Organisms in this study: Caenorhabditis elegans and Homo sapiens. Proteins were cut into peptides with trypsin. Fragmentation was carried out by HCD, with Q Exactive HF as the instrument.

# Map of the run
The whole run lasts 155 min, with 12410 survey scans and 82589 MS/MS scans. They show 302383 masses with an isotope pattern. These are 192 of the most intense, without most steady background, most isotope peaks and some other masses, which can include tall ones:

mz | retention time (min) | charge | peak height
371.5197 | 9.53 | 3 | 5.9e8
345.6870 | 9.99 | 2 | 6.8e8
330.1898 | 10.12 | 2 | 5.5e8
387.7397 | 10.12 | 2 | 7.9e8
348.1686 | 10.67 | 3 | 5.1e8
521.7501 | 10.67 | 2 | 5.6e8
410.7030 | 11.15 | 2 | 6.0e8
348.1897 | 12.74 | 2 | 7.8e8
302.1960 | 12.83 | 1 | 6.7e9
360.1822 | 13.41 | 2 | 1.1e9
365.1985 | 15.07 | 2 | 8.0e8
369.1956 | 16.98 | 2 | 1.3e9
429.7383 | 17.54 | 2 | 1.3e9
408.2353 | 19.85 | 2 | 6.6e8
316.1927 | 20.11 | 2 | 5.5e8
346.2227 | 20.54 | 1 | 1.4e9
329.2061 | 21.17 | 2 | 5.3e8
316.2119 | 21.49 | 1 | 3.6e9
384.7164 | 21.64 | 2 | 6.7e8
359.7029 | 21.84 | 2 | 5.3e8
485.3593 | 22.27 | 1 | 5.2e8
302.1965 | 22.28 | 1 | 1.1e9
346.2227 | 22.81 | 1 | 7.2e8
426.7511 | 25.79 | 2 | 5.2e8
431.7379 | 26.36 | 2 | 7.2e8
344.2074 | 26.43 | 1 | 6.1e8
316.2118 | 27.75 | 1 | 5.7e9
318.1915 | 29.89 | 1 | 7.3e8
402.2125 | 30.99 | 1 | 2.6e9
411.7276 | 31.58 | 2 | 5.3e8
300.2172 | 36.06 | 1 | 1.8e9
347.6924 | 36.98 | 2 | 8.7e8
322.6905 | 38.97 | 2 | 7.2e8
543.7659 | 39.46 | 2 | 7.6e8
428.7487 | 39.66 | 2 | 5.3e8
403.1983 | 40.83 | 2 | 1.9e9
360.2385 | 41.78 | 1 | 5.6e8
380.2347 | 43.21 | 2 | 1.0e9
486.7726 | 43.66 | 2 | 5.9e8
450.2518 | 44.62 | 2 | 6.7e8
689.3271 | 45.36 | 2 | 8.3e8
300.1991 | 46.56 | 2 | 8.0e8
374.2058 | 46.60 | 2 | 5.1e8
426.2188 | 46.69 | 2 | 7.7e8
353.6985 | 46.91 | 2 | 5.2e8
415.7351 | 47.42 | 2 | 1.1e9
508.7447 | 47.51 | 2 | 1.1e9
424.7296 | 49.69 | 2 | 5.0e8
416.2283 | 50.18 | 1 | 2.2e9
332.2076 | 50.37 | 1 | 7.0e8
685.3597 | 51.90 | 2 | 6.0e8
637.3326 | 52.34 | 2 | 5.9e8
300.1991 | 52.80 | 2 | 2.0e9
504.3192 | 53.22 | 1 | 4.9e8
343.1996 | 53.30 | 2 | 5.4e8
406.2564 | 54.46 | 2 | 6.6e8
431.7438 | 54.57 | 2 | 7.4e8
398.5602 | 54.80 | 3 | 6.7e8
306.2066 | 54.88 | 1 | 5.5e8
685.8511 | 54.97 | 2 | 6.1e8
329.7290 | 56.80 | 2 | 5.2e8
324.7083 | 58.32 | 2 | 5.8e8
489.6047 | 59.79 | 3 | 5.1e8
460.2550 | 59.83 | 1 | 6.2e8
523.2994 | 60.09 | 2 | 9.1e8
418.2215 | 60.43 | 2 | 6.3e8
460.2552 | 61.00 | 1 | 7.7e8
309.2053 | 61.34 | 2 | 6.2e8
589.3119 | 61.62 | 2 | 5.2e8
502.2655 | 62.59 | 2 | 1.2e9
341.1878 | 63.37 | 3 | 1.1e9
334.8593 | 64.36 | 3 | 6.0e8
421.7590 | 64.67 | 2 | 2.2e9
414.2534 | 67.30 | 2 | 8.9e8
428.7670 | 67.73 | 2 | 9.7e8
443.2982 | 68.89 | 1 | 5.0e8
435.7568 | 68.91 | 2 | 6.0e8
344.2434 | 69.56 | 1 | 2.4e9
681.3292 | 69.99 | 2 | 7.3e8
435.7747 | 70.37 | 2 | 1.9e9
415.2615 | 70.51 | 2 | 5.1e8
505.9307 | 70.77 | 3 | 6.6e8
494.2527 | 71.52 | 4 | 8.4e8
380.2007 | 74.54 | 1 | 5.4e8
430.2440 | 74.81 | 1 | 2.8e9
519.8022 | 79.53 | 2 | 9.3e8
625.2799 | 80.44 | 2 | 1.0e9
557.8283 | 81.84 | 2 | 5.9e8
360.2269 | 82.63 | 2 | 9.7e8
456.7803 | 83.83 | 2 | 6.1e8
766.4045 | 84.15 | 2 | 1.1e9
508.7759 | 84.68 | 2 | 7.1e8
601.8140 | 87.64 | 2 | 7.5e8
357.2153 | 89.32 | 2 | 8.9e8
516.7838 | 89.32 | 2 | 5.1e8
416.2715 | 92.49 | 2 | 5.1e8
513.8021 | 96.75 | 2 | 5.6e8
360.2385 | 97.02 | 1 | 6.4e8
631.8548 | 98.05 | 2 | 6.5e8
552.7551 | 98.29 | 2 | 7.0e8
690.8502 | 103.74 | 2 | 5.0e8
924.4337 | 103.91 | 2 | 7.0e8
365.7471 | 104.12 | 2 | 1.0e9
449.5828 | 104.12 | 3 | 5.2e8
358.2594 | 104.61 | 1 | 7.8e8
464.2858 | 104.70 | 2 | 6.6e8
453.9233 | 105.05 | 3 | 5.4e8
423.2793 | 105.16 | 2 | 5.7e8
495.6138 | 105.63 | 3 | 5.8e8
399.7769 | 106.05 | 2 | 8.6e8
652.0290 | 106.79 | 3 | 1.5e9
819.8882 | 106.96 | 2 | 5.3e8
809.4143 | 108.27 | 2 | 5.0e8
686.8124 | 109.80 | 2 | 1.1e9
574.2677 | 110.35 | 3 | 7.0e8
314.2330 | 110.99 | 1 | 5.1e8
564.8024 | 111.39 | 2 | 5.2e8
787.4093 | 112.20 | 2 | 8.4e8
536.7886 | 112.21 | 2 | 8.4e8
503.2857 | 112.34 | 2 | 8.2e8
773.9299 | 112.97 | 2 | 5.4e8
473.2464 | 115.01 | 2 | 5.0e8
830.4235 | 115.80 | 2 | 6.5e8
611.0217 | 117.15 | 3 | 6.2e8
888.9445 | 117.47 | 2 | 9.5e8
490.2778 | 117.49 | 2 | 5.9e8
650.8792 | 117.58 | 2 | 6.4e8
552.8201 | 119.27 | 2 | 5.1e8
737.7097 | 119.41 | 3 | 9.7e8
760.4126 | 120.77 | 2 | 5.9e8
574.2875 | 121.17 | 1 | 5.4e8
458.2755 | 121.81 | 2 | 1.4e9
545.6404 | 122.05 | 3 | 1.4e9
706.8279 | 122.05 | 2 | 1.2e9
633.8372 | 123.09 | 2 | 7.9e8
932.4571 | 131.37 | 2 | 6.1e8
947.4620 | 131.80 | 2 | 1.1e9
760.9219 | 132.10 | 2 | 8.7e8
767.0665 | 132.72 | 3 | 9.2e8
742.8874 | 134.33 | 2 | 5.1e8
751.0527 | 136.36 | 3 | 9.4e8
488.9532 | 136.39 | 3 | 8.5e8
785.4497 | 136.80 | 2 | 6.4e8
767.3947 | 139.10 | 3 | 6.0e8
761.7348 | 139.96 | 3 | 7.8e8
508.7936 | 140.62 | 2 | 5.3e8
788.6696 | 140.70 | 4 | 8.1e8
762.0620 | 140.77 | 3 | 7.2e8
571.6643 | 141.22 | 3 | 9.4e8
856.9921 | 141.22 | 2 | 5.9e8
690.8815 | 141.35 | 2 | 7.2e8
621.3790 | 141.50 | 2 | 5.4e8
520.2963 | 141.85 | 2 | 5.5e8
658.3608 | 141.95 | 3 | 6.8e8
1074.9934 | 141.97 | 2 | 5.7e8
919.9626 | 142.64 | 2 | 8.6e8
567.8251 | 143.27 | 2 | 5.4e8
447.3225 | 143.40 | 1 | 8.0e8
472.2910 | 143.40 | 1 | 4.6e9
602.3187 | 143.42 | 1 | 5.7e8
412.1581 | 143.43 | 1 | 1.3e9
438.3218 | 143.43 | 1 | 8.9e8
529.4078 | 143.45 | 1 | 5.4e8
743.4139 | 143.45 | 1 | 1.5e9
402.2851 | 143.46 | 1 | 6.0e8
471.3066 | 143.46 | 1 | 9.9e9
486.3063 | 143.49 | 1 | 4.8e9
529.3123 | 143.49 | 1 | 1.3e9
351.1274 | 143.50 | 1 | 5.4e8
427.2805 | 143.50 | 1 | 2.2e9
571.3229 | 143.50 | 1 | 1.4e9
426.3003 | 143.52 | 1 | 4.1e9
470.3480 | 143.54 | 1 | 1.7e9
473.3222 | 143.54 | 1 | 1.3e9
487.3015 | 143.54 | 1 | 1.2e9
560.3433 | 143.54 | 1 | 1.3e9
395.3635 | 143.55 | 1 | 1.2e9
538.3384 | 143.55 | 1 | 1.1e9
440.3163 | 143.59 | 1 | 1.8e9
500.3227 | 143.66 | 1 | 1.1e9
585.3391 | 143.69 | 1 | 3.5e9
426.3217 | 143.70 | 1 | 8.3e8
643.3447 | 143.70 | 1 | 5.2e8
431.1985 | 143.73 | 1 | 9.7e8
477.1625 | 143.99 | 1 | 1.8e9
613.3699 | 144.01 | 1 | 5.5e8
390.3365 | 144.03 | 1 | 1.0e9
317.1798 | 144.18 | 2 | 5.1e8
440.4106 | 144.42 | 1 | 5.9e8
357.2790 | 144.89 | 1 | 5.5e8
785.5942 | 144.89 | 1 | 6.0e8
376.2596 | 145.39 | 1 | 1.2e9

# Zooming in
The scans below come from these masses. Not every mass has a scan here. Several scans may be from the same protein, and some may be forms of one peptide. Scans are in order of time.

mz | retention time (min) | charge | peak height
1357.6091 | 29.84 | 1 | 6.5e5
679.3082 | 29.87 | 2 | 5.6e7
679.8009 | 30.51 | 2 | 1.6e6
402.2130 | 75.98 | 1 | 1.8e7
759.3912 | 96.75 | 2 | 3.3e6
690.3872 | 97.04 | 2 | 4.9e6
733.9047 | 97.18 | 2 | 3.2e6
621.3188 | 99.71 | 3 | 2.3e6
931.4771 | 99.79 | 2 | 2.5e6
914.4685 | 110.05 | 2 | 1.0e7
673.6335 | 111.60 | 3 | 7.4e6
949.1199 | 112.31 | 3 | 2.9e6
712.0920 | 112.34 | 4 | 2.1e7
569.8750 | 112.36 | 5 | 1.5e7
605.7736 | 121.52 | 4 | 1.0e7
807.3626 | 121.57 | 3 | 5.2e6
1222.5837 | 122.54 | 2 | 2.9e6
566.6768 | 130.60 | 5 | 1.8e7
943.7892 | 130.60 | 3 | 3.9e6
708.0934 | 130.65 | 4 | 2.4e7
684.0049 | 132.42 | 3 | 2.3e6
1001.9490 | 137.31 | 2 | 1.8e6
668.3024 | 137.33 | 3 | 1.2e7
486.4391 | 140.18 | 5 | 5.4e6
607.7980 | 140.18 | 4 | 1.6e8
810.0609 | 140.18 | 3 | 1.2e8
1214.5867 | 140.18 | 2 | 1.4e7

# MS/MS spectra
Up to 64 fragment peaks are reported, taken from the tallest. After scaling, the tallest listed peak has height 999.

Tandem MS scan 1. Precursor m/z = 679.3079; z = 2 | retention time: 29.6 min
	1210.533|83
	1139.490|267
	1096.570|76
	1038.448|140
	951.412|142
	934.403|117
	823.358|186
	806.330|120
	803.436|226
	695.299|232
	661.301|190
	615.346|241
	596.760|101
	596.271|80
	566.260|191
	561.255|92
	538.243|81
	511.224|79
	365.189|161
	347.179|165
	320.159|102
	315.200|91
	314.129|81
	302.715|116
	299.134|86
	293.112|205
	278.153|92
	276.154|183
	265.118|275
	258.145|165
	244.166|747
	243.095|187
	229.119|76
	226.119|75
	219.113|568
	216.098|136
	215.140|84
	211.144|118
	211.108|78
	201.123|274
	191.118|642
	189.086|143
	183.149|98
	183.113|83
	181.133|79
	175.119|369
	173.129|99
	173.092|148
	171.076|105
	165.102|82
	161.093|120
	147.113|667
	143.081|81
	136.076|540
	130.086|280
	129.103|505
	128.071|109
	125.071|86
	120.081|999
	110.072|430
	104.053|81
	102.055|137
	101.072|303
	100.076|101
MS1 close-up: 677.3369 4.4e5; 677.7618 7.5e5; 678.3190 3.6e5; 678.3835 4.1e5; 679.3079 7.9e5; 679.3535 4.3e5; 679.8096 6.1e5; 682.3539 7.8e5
Interpreted peaks: y1 (147.11); y2 (278.15); y3 (365.19); y5 (566.26); y6 (695.30); y7 (823.36); y8 (951.41); y9 (1038.45); y10 (1139.49); y11 (1210.53); b2 (219.11); b3 (320.16); y1-H2O (129.10); y1-NH3 (130.09); y3-H2O (347.18); y7-NH3 (806.33); y8-NH3 (934.40); y10-H2O 2+ (561.26); y11-H2O 2+ (596.76); a2 (191.12); internal-TS-CO (161.09); internal-TS-H2O (171.08); internal-AT (173.09); internal-TS (189.09); internal-SQ (216.10); imm(Q) (101.07); imm(E) (102.06); imm(M) (104.05); imm(F) (120.08)
Candidate: FATSQQESNSMK
Match probability: 0.99
Lower-ranked matches: none in contention
Source protein: Vitellogenin-6 (vit-6, P18948)

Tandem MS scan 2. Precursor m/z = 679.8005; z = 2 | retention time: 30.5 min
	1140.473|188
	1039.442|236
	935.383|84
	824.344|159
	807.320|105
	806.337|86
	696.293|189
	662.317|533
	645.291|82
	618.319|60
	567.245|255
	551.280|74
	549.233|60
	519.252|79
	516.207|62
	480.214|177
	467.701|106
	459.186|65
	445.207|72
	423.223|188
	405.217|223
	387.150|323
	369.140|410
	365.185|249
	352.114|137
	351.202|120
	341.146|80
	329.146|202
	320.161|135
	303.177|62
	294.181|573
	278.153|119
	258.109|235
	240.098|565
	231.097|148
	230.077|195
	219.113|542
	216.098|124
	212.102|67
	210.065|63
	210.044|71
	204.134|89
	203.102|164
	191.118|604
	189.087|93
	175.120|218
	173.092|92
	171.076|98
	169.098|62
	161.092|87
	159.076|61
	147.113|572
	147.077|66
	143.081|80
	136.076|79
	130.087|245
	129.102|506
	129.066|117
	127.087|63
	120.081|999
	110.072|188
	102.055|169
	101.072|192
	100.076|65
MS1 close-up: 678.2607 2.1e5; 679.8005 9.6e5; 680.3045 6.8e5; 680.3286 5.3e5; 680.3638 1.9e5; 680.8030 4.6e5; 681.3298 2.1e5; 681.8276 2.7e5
Against scan 1, the neutral mass is about 0.99 Da heavier. The peaks in common include scan 1's b2, b3, y1, y2 and y3. Moved by the same mass: that scan's y5 to 567.25, y6 to 696.29, y7 to 824.34, y9 to 1039.44.
Interpreted peaks: y1 (147.11); y2 (278.15); y3 (365.19); y4 (480.21); y5 (567.25); y6 (696.29); y7 (824.34); y9 (1039.44); b2 (219.11); b3 (320.16); y1-H2O (129.10); y1-NH3 (130.09); y5-H2O (549.23); y7-H2O (806.34); y7-NH3 (807.32); y8-NH3 (935.38); y8-H2O 2+ (467.70); a2 (191.12); internal-TS-CO (161.09); internal-TS-H2O (171.08); internal-AT (173.09); internal-TS (189.09); internal-SQ (216.10); internal-QE-H2O (240.10); internal-QE (258.11); internal-TSQQ (445.21); imm(Q) (101.07); imm(E) (102.06); imm(F) (120.08)
Candidate: FATSQQESN[Deamidated]SMK
Match probability: 0.99
Lower-ranked matches: none in contention
Source protein: Vitellogenin-6 (vit-6, P18948)

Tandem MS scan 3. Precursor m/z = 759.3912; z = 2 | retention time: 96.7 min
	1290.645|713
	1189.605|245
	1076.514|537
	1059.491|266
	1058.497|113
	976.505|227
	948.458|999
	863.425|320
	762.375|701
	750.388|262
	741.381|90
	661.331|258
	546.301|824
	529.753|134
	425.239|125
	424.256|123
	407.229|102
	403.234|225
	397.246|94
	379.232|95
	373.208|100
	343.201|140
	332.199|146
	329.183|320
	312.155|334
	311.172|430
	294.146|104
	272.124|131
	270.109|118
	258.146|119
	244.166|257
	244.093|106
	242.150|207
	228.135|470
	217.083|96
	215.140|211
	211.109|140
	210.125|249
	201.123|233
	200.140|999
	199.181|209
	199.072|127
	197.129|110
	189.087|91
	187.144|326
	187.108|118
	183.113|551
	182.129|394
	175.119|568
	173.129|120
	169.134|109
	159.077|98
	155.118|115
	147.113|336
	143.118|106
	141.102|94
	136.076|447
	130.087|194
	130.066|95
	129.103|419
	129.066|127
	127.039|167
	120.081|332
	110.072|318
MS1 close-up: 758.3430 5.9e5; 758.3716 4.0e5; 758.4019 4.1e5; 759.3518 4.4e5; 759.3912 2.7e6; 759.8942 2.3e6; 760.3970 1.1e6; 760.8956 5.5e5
Interpreted peaks: y1 (175.12); y5 (546.30); y6 (661.33); y7 (762.38); y8 (948.46); y9 (1076.51); y10 (1189.61); y11 (1290.65); b2 (228.14); b3 (329.18); y9-H2O (1058.50); y9-NH3 (1059.49); y9-H2O 2+ (529.75); b2-H2O (210.13); b2-NH3 (211.11); b3-H2O (311.17); b3-NH3 (312.16); b4-H2O (424.26); b4-NH3 (425.24); a2 (200.14); precursor-H2O 2+ (750.39); internal-VT-CO (173.13); internal-VT-H2O (183.11); internal-TL-CO (187.14); internal-TD-CO (189.09); internal-TL-H2O (197.13); internal-TD-H2O (199.07); internal-VT (201.12); internal-TL (215.14); internal-TD (217.08); internal-LQ (242.15); internal-TLQ (343.20)
Candidate: QVTLQWTDGNTVR
Match probability: 0.99
Lower-ranked matches: none in contention
Source protein: Vitellogenin-6 (vit-6, P18948)

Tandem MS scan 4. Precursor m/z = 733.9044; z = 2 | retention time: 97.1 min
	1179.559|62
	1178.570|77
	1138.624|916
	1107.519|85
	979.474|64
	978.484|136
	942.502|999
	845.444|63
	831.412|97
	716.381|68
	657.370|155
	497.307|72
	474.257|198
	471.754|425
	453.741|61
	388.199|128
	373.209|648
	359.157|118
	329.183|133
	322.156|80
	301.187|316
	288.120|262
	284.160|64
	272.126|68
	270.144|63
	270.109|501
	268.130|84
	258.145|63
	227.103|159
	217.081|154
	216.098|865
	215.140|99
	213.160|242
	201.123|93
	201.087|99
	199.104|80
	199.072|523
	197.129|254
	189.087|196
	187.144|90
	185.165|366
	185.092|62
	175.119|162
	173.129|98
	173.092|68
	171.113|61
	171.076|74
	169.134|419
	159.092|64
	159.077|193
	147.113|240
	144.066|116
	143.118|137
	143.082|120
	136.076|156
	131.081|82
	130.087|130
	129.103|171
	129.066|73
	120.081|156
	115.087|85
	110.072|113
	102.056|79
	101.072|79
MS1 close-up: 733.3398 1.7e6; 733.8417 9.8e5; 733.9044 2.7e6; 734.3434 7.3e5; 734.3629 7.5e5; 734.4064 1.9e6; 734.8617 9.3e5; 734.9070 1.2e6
Interpreted peaks: y1 (175.12); y6 (657.37); y8 (845.44); y9 (942.50); y9 2+ (471.75); y11 (1138.62); b2 (159.08); b3 (216.10); b4 (329.18); a2 (131.08); a4 (301.19); internal-GIS (258.15); internal-VPS (284.16); imm(Q) (101.07)
Candidate: SAGLPVPSTPQGISR
Match probability: 0.99
Lower-ranked matches: none in contention
Source protein: Vitellogenin-6 (vit-6, P18948)

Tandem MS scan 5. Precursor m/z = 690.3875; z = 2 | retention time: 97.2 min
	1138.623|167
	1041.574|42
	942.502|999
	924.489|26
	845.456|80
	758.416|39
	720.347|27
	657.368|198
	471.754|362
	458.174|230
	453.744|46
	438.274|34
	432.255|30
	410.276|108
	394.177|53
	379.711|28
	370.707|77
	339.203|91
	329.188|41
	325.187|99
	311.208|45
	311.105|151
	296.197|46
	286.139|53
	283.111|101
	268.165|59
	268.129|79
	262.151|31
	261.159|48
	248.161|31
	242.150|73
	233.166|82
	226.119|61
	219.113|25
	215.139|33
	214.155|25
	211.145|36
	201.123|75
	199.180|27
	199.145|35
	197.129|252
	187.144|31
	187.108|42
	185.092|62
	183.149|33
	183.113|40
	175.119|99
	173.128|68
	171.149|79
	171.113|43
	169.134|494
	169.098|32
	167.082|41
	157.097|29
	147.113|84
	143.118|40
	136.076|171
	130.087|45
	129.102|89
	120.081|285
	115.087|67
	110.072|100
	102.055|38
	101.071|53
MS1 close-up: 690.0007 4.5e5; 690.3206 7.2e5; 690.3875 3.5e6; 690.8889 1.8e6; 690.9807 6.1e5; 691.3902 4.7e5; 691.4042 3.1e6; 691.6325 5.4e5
Against scan 4, this peptide measures about 87.03 Da lighter. The peaks in common include scan 4's y1, y6, y8, y9, y9 2+ and y11. Shifted by that mass: that scan's b4 to 242.15 (b3 here).
Interpreted peaks: y1 (175.12); y2 (262.15); y4 (432.26); y6 (657.37); y7 (758.42); y7 2+ (379.71); y8 (845.46); y9 (942.50); y9 2+ (471.75); y10 (1041.57); y11 (1138.62); b3 (242.15); b4 (339.20); b5 (438.27); y7-H2O 2+ (370.71); y9-H2O (924.49); a2 (101.07); a3 (214.16); a4 (311.21); a5 (410.28); internal-PST-H2O (268.13); internal-GLP (268.17); internal-PST (286.14)
Candidate: AGLPVPSTPQGISR
Match probability: 0.99
Lower-ranked matches: none in contention
Source protein: Vitellogenin-6 (vit-6, P18948)

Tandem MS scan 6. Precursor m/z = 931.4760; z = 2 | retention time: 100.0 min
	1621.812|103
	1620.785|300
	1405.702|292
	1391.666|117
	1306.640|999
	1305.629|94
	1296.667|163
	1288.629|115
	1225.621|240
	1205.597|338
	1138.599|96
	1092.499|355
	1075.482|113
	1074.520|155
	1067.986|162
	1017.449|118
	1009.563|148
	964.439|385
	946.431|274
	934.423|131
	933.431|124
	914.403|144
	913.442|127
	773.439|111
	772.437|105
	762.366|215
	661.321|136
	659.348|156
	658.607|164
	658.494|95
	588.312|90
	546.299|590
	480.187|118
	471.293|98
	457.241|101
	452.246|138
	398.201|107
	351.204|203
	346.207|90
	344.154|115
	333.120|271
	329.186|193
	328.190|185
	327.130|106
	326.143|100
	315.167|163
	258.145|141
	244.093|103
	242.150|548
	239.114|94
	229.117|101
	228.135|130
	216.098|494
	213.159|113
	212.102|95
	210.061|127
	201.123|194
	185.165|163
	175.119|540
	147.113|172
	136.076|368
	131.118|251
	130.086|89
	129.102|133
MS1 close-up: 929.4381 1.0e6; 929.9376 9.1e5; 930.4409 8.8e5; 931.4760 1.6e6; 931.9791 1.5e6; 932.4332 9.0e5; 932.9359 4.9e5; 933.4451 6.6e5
Against scan 3, this peptide measures about 344.17 Da heavier. Recurring here: that scan's y1, y5, y6 and y7.
Interpreted peaks: y1 (175.12); y5 (546.30); y6 (661.32); y7 (762.37); y8 (964.44); y9 (1092.50); y10 (1205.60); y11 (1306.64); y12 (1405.70); y14 (1620.79); b2 (242.15); b3 (329.19); b4 (457.24); y8-H2O (946.43); y9-NH3 (1075.48); y11-H2O (1288.63); internal-VT (201.12); internal-QS (216.10); internal-QV (228.14); internal-SQV (315.17); internal-QSQ-H2O (326.14); internal-QSQ (344.15)
Candidate: LQSQVTLQW[Oxidation]TDGNTVR
Match probability: 0.90
Lower-ranked matches: none in contention
Source protein: Vitellogenin-6 (vit-6, P18948)

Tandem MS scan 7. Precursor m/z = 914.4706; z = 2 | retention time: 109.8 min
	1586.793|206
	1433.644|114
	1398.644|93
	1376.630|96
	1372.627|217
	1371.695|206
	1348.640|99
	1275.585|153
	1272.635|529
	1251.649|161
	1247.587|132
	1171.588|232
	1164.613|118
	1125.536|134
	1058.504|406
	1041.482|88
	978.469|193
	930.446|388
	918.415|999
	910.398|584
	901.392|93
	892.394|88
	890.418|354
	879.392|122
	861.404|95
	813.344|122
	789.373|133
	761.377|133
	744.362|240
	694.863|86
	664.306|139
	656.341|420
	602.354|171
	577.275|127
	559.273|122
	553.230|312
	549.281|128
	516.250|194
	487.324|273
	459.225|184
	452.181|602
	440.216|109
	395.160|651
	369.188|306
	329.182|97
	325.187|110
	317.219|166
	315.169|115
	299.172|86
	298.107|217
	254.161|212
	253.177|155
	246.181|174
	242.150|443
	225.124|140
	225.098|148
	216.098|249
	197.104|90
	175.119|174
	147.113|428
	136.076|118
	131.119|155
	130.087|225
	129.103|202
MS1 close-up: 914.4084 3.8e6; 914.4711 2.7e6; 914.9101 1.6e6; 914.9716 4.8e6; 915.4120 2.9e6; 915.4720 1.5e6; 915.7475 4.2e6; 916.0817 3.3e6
Compared with scan 6, this peptide measures about 34.01 Da lighter. Recurring here: scan 6's b2, b3 and y1. Shifted by that mass: that scan's y8 to 930.45, y9 to 1058.50, y10 to 1171.59, y11 to 1272.64, y12 to 1371.70.
Interpreted peaks: y1 (175.12); y7 (744.36); y8 (930.45); y9 (1058.50); y10 (1171.59); y11 (1272.64); y12 (1371.70); y14 (1586.79); b2 (242.15); b3 (329.18); y9-NH3 (1041.48); b2-NH3 (225.12); b4-NH3 (440.22); internal-SQV (315.17)
Candidate: LQSQVTLQWTD[Dehydrated]GNTVR
Match probability: 0.55
Lower-ranked matches: LQSQVTLQWT[Dehydrated]DGNTVR (prob. 0.20); LQSQVTLQWTDGNT[Dehydrated]VR (prob. 0.15)
The fragments leave the site open.
Source protein: Vitellogenin-6 (vit-6, P18948)

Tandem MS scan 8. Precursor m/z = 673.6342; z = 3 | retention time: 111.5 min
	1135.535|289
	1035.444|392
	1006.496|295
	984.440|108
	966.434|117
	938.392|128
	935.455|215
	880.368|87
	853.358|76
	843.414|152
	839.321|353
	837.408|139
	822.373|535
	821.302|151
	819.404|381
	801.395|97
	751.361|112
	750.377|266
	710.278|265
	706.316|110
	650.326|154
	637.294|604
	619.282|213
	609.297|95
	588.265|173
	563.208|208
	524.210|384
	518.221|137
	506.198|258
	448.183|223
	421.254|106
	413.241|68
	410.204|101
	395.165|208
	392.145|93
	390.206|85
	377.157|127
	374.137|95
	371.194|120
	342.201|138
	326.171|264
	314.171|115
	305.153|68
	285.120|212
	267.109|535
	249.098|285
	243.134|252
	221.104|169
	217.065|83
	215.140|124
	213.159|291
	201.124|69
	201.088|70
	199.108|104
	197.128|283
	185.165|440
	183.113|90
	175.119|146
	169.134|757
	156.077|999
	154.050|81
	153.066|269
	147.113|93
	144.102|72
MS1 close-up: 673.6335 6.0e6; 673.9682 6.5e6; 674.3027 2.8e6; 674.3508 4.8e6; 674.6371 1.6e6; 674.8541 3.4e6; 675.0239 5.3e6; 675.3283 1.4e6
Interpreted peaks: y1 (156.08); y2 (285.12); y3 (448.18); y4 (563.21); y5 (710.28); y6 (839.32); y7 (938.39); y8 (1035.44); y8 2+ (518.22); b2 (267.11); b3 (395.17); b4 (524.21); b5 (637.29); b6 (750.38); b7 (837.41); b8 (984.44); y6-H2O (821.30); b2-H2O (249.10); b3-H2O (377.16); b4-H2O (506.20); b5-H2O (619.28); b7-H2O (819.40); b7-H2O 2+ (410.20); b8-H2O (966.43); a5 (609.30); internal-PV-CO (169.13); internal-LS-H2O (183.11); internal-PV (197.13); internal-LS (201.12); internal-EL-CO (215.14); internal-EL (243.13); internal-PVE (326.17); internal-QEL (371.19); internal-EFD-H2O (374.14); internal-EFD (392.15); internal-PVEFD (588.27)
Candidate: EHQELLSM[Oxidation]PVEFDYEH
Match probability: 0.99
Lower-ranked matches: none in contention
Source protein: Vitellogenin-6 (vit-6, P18948)

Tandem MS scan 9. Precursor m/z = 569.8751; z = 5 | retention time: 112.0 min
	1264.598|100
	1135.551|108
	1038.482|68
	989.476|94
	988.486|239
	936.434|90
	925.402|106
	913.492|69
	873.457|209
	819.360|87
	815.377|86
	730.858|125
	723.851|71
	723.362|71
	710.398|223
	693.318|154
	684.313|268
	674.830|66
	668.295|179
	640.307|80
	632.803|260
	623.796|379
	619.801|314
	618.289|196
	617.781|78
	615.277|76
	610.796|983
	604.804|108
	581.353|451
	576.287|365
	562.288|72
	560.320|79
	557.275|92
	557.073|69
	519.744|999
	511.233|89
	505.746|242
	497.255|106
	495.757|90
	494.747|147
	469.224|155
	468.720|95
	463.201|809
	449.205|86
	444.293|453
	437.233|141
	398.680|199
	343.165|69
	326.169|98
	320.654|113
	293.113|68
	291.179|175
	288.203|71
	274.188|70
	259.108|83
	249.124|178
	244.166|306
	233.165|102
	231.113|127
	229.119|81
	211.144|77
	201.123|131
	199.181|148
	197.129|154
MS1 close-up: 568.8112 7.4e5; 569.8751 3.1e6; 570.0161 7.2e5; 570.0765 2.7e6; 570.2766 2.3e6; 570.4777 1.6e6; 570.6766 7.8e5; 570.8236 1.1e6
Interpreted peaks: y2 (274.19); y4 (444.29); y5 (581.35); y5 2+ (291.18); y6 (710.40); y7 (873.46); y7 2+ (437.23); y8 (988.49); y8 2+ (494.75); y9 (1135.55); y10 (1264.60); y10 2+ (632.80); y12 2+ (730.86); b5 (668.30); b6 2+ (398.68); b7 (925.40); b7 2+ (463.20); b8 (1038.48); b8 2+ (519.74); b9 2+ (576.29); b10 2+ (619.80); b11 2+ (693.32); y10-H2O 2+ (623.80); b8-NH3 2+ (511.23); b10-H2O 2+ (610.80); b11-H2O 2+ (684.31); precursor-CH4SO 5+ (557.07); internal-PV (197.13); internal-LS (201.12); internal-VE (229.12); internal-YE (293.11); internal-PVE (326.17); precursor-CH4SO 5+ isotope (557.28)
Candidate: MNREHQELLSM[Oxidation]PVEFDYEHGLVR
Match probability: 0.99
Lower-ranked matches: none in contention
Source protein: Vitellogenin-6 (vit-6, P18948)

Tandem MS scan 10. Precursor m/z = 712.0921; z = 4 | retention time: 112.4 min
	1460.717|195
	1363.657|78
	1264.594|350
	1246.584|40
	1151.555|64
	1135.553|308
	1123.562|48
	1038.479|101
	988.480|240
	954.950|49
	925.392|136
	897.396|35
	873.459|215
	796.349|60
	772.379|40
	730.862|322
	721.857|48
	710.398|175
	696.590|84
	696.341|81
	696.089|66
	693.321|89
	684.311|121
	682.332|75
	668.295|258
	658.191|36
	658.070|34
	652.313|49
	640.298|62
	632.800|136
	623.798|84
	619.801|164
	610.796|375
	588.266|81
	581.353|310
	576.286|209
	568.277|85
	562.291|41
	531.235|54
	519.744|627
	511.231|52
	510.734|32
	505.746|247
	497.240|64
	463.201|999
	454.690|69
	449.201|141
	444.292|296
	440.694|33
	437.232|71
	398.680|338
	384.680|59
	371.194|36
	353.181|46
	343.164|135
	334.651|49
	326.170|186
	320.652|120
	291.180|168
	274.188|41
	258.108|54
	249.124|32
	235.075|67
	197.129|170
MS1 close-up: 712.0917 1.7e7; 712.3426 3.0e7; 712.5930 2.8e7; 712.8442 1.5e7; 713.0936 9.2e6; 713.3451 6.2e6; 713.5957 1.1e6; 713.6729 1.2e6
The same neutral mass as scan 9, in a different charge state and at about the same time. Shared peaks include scan 9's y6, y7, y7 2+, y8, y9, y10, y10 2+ and y12 2+.
Interpreted peaks: y2 (274.19); y4 (444.29); y5 (581.35); y5 2+ (291.18); y6 (710.40); y7 (873.46); y7 2+ (437.23); y8 (988.48); y9 (1135.55); y9 2+ (568.28); y10 (1264.59); y10 2+ (632.80); y11 (1363.66); y11 2+ (682.33); y12 (1460.72); y12 2+ (730.86); y19 3+ (772.38); b4 (531.24); b5 (668.30); b5 2+ (334.65); b6 (796.35); b6 2+ (398.68); b7 (925.39); b7 2+ (463.20); b8 (1038.48); b8 2+ (519.74); b9 (1151.56); b9 2+ (576.29); b10 2+ (619.80); b11 2+ (693.32); y10-H2O (1246.58); y10-H2O 2+ (623.80); y12-H2O 2+ (721.86); b7-NH3 2+ (454.69); b8-H2O 2+ (510.73); b8-NH3 2+ (511.23); b10-H2O 2+ (610.80); b11-H2O 2+ (684.31); a5 (640.30); a7 (897.40); a9 (1123.56); precursor-CH4SO 4+ (696.09); internal-PV (197.13); internal-SM[Oxidation] (235.08); internal-QE (258.11); internal-PVE (326.17); internal-QEL-H2O (353.18); internal-QEL (371.19); internal-PVEFD (588.27); precursor-CH4SO 4+ isotope (696.34); precursor-CH4SO 4+ 2nd isotope (696.59)
Candidate: MNREHQELLSM[Oxidation]PVEFDYEHGLVR
Match probability: 0.99
Lower-ranked matches: none in contention
Source protein: Vitellogenin-6 (vit-6, P18948)

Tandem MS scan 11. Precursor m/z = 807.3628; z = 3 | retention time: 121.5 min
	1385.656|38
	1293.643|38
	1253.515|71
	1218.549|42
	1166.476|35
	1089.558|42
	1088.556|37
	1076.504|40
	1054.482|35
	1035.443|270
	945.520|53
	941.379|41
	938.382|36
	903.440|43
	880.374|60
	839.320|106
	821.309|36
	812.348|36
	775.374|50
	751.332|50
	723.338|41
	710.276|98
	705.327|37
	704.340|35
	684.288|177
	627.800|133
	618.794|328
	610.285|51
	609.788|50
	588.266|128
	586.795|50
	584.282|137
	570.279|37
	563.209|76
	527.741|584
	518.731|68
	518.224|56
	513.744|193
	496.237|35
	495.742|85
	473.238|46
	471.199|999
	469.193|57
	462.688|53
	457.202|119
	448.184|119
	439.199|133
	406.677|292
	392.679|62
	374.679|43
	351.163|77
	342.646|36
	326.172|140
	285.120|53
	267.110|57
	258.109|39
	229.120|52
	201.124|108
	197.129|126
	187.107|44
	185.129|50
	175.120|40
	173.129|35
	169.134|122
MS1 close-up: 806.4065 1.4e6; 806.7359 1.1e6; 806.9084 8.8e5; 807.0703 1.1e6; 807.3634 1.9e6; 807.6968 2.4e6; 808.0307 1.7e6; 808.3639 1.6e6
Against scan 8, this peptide measures about 401.19 Da heavier. Recurring here: that scan's y2, y3, y4, y5, y6, y7, y8 and y8 2+.
Interpreted peaks: y2 (285.12); y3 (448.18); y4 (563.21); y5 (710.28); y6 (839.32); y7 (938.38); y8 (1035.44); y8 2+ (518.22); y9 (1166.48); y10 (1253.52); b5 (684.29); b5 2+ (342.65); b6 (812.35); b6 2+ (406.68); b7 2+ (471.20); b8 (1054.48); b8 2+ (527.74); b9 2+ (584.28); b10 2+ (627.80); y2-H2O (267.11); y6-H2O (821.31); b7-NH3 2+ (462.69); b8-H2O 2+ (518.73); b10-H2O 2+ (618.79); internal-PV-CO (169.13); internal-LS-CO (173.13); internal-PV (197.13); internal-LS (201.12); internal-VE (229.12); internal-QE (258.11); internal-PVE (326.17); internal-PVEF (473.24); internal-PVEFD (588.27); internal-PVEFDY (751.33)
Candidate: M[Oxidation]NREHQELLSMPVEFDYEH
Match probability: 0.95
Lower-ranked matches: none in contention
Source protein: Vitellogenin-6 (vit-6, P18948)

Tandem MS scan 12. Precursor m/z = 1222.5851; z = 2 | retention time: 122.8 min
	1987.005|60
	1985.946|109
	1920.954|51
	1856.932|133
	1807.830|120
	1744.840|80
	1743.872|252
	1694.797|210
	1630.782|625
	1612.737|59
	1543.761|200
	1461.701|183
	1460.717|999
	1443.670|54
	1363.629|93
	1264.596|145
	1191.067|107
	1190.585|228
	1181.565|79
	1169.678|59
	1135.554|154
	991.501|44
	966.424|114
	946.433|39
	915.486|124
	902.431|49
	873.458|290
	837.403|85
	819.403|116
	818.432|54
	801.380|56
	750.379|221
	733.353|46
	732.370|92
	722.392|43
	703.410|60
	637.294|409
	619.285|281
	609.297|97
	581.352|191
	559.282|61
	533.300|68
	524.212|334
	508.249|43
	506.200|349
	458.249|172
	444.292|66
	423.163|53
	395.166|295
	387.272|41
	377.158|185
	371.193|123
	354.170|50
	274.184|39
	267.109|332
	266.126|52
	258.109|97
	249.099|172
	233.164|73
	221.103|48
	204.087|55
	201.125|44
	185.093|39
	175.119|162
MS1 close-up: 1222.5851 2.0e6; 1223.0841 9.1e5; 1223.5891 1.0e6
Against scan 9, the neutral mass is about 401.18 Da lighter. Recurring here: that scan's y2, y4, y5, y7, y9 and y10. Shifted by that mass: that scan's b5 to 267.11 (b2 here), b7 to 524.21 (b4 here), b8 to 637.29 (b5 here).
Interpreted peaks: y1 (175.12); y2 (274.18); y3 (387.27); y4 (444.29); y5 (581.35); y7 (873.46); y9 (1135.55); y10 (1264.60); y12 (1460.72); y14 (1694.80); y16 (1920.95); b2 (267.11); b3 (395.17); b4 (524.21); b5 (637.29); b6 (750.38); b7 (837.40); y13-CH4SO (1543.76); y14-CH4SO (1630.78); y15-CH4SO (1743.87); b2-H2O (249.10); b3-H2O (377.16); b4-H2O (506.20); b5-H2O (619.29); b6-H2O (732.37); b6-NH3 (733.35); b7-H2O (819.40); a5 (609.30); precursor-CH4SO 2+ (1190.59); internal-LS (201.13); internal-QE (258.11); internal-HQ (266.13); internal-QEL (371.19); internal-HQEL (508.25)
Candidate: EHQELLSM[Oxidation]PVEFDYEHGLVR
Match probability: 0.99
Lower-ranked matches: none in contention
Source protein: Vitellogenin-6 (vit-6, P18948)

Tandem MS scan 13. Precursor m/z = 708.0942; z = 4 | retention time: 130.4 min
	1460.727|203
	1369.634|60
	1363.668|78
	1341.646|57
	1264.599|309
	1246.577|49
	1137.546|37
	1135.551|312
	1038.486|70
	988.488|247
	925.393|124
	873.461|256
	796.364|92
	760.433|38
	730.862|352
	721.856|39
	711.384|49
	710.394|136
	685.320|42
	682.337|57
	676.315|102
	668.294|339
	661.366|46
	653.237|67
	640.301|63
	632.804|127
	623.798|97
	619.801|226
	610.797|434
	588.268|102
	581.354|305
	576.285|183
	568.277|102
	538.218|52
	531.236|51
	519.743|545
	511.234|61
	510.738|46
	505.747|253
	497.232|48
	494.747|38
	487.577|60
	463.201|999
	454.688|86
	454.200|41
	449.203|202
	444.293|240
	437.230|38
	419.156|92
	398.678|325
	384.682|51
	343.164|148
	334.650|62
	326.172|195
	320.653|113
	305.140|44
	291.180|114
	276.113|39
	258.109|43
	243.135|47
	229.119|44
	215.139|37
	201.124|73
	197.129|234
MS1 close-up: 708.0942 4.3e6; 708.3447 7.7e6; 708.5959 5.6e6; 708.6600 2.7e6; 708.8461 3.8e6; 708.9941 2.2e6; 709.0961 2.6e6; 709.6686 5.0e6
Compared with scan 9, the neutral mass is about 15.99 Da lighter. Recurring here: that scan's y7, y7 2+, y8, y8 2+, y9, y10, y10 2+ and y12 2+. Moved by the same mass, divided by the ion's charge: scan 9's b11 2+ to 685.32.
Interpreted peaks: y4 (444.29); y5 (581.35); y5 2+ (291.18); y6 (710.39); y7 (873.46); y7 2+ (437.23); y8 (988.49); y8 2+ (494.75); y9 (1135.55); y9 2+ (568.28); y10 (1264.60); y10 2+ (632.80); y11 (1363.67); y11 2+ (682.34); y12 (1460.73); y12 2+ (730.86); y12 3+ (487.58); b4 (531.24); b5 (668.29); b5 2+ (334.65); b6 2+ (398.68); b7 (925.39); b7 2+ (463.20); b8 (1038.49); b8 2+ (519.74); b9 2+ (576.29); b10 2+ (619.80); b11 (1369.63); b11 2+ (685.32); y10-H2O (1246.58); y10-H2O 2+ (623.80); y12-H2O 2+ (721.86); b7-H2O 2+ (454.20); b7-NH3 2+ (454.69); b8-H2O 2+ (510.74); b8-NH3 2+ (511.23); b10-H2O 2+ (610.80); b11-H2O 2+ (676.32); a5 (640.30); a11 (1341.65); internal-PV (197.13); internal-LS (201.12); internal-EL-CO (215.14); internal-VE (229.12); internal-EL (243.14); internal-QE (258.11); internal-PVE (326.17); internal-PVEFD (588.27)
Candidate: MNREHQELLSMPVEFDYEHGLVR
Match probability: 0.99
Lower-ranked matches: none in contention
Source protein: Vitellogenin-6 (vit-6, P18948)

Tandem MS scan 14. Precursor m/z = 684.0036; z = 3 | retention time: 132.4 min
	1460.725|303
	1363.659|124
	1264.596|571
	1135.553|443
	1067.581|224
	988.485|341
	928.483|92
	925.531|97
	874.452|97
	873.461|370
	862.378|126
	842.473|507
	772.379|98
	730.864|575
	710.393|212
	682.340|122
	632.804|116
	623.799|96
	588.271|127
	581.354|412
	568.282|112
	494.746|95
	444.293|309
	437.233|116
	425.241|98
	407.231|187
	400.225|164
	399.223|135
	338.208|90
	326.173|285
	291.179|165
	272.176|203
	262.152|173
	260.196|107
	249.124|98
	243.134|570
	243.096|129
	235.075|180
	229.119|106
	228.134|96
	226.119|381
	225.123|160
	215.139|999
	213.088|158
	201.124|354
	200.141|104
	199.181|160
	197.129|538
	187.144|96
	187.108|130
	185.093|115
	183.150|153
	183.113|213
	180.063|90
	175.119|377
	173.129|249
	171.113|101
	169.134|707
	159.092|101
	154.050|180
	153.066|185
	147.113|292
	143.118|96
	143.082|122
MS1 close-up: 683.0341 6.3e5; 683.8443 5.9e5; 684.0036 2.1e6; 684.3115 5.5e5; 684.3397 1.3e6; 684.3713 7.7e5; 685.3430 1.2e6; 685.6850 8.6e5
Compared with scan 12, the neutral mass is about 394.17 Da lighter. Shared peaks include scan 12's y1, y4, y5, y7, y9, y10 and y12. Moved by the same mass: that scan's b5 to 243.13 (b2 here).
Interpreted peaks: y1 (175.12); y4 (444.29); y5 (581.35); y5 2+ (291.18); y6 (710.39); y7 (873.46); y7 2+ (437.23); y8 (988.49); y8 2+ (494.75); y9 (1135.55); y9 2+ (568.28); y10 (1264.60); y10 2+ (632.80); y11 (1363.66); y11 2+ (682.34); y12 (1460.73); y12 2+ (730.86); b2 (243.13); y10-H2O 2+ (623.80); b2-H2O (225.12); b3-H2O (338.21); b4-H2O (425.24); a2 (215.14); internal-GL-CO (143.12); internal-PV-CO (169.13); internal-GL (171.11); internal-LS-CO (173.13); internal-LS-H2O (183.11); internal-PV (197.13); internal-LS (201.12); internal-VE (229.12); internal-SM[Oxidation] (235.08); internal-PVE (326.17); internal-PVEFD (588.27)
Candidate: ELLSM[Oxidation]PVEFDYEHGLVR
Match probability: 0.99
Lower-ranked matches: none in contention
Source protein: Vitellogenin-6 (vit-6, P18948)

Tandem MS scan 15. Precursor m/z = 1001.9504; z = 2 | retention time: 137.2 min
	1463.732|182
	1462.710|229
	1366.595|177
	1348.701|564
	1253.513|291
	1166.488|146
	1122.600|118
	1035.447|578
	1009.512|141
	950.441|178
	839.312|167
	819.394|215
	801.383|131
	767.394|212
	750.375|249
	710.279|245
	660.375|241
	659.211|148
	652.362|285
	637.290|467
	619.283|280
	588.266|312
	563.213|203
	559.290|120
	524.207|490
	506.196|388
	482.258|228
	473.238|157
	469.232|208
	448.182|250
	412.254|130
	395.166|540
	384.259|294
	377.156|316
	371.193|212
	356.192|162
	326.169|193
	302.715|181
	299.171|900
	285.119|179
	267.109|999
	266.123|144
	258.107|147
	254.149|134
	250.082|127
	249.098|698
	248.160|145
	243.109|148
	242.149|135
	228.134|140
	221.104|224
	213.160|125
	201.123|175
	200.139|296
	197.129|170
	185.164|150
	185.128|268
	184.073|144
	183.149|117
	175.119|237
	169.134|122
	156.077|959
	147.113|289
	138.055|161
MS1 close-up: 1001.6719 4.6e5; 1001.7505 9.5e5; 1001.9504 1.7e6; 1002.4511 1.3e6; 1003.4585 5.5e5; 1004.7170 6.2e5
Against scan 8, this peptide measures about 15.99 Da lighter. The peaks in common include scan 8's b6, y1, y2, y3, y4, y5, y6 and y8.
Interpreted peaks: y1 (156.08); y2 (285.12); y3 (448.18); y4 (563.21); y5 (710.28); y6 (839.31); y8 (1035.45); y9 (1166.49); y10 (1253.51); y11 (1366.60); b2 (267.11); b3 (395.17); b4 (524.21); b5 (637.29); b6 (750.38); b2-H2O (249.10); b3-H2O (377.16); b4-H2O (506.20); b5-H2O (619.28); b7-H2O (819.39); b8-H2O (950.44); internal-PV-CO (169.13); internal-PV (197.13); internal-LS (201.12); internal-QE (258.11); internal-HQ (266.12); internal-PVE (326.17); internal-QEL (371.19); internal-PVEF (473.24); internal-PVEFD (588.27)
Candidate: EHQELLSMPVEFDYEH
Match probability: 0.99
Lower-ranked matches: none in contention
Source protein: Vitellogenin-6 (vit-6, P18948)

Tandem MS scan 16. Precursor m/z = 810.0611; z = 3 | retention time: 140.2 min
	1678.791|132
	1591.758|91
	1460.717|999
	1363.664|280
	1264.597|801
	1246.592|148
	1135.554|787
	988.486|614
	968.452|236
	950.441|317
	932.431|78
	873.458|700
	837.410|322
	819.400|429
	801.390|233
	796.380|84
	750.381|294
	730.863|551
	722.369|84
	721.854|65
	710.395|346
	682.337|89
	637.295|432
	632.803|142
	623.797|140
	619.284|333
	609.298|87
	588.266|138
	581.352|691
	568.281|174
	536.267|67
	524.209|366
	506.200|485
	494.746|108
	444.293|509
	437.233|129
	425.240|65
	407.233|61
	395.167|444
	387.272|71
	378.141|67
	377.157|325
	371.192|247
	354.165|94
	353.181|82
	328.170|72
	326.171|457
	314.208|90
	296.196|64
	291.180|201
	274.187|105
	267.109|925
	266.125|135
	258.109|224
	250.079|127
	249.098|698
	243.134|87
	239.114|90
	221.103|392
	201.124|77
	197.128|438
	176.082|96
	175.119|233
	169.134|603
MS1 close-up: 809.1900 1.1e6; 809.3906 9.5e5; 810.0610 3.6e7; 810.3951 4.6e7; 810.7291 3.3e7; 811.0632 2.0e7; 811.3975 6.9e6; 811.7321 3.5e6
Against scan 12, this peptide measures about 15.99 Da lighter. Shared peaks include scan 12's y2, y3, y4, y5, y7, y9, y10 and y12. Shifted by that mass: scan 12's y14 to 1678.79.
Interpreted peaks: y1 (175.12); y2 (274.19); y3 (387.27); y4 (444.29); y5 (581.35); y5 2+ (291.18); y6 (710.40); y7 (873.46); y7 2+ (437.23); y8 (988.49); y8 2+ (494.75); y9 (1135.55); y9 2+ (568.28); y10 (1264.60); y10 2+ (632.80); y11 (1363.66); y11 2+ (682.34); y12 (1460.72); y12 2+ (730.86); y13 (1591.76); y13 2+ (796.38); y14 (1678.79); b2 (267.11); b3 (395.17); b4 (524.21); b5 (637.30); b6 (750.38); b7 (837.41); b8 (968.45); y10-H2O (1246.59); y10-H2O 2+ (623.80); y12-H2O 2+ (721.85); b2-H2O (249.10); b3-H2O (377.16); b3-NH3 (378.14); b4-H2O (506.20); b5-H2O (619.28); b7-H2O (819.40); b8-H2O (950.44); a2 (239.11); a5 (609.30); internal-PV-CO (169.13); internal-PV (197.13); internal-LS (201.12); internal-EL (243.13); internal-QE (258.11); internal-HQ (266.13); internal-LLS-H2O (296.20); internal-LLS (314.21); internal-PVE (326.17); internal-MPV (328.17); internal-QEL-H2O (353.18); internal-QEL (371.19); internal-PVEFD (588.27)
Candidate: EHQELLSMPVEFDYEHGLVR
Match probability: 0.99
Lower-ranked matches: none in contention
Source protein: Vitellogenin-6 (vit-6, P18948)

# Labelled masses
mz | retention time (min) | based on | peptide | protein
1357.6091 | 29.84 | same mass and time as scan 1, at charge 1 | FATSQQESNSMK | vit-6
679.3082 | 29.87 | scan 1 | FATSQQESNSMK | vit-6
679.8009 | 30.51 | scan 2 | FATSQQESN[Deamidated]SMK | vit-6
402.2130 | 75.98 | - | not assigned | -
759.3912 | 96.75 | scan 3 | QVTLQWTDGNTVR | vit-6
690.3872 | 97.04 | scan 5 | AGLPVPSTPQGISR | vit-6
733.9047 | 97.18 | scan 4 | SAGLPVPSTPQGISR | vit-6
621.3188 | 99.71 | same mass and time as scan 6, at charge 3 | LQSQVTLQW[Oxidation]TDGNTVR | vit-6
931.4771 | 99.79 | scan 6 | LQSQVTLQW[Oxidation]TDGNTVR | vit-6
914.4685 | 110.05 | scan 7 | LQSQVTLQWTD[Dehydrated]GNTVR (site uncertain) | vit-6
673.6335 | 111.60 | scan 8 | EHQELLSM[Oxidation]PVEFDYEH | vit-6
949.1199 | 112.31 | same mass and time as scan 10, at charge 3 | MNREHQELLSM[Oxidation]PVEFDYEHGLVR | vit-6
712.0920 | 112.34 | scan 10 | MNREHQELLSM[Oxidation]PVEFDYEHGLVR | vit-6
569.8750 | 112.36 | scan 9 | MNREHQELLSM[Oxidation]PVEFDYEHGLVR | vit-6
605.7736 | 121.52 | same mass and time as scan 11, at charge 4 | M[Oxidation]NREHQELLSMPVEFDYEH | vit-6
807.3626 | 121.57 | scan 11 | M[Oxidation]NREHQELLSMPVEFDYEH | vit-6
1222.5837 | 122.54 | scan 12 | EHQELLSM[Oxidation]PVEFDYEHGLVR | vit-6
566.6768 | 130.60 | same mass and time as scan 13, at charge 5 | MNREHQELLSMPVEFDYEHGLVR | vit-6
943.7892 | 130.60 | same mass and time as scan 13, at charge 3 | MNREHQELLSMPVEFDYEHGLVR | vit-6
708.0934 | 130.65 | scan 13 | MNREHQELLSMPVEFDYEHGLVR | vit-6
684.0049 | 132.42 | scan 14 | ELLSM[Oxidation]PVEFDYEHGLVR | vit-6
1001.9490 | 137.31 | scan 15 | EHQELLSMPVEFDYEH | vit-6
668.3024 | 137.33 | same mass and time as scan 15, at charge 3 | EHQELLSMPVEFDYEH | vit-6
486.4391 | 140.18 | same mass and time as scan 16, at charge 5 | EHQELLSMPVEFDYEHGLVR | vit-6
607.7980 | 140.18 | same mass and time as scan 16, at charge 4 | EHQELLSMPVEFDYEHGLVR | vit-6
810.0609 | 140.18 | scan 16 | EHQELLSMPVEFDYEHGLVR | vit-6
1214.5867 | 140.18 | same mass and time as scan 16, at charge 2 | EHQELLSMPVEFDYEHGLVR | vit-6

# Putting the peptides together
- Scans 1, 2, 3, 4, 5, 6, 7, 8, 9, 10, 11, 12, 13, 14, 15 and 16: 10 peptides of Vitellogenin-6 (vit-6, P18948). These scans cover residues 49-79, 87-98 and 111-133 of its 1651 residues.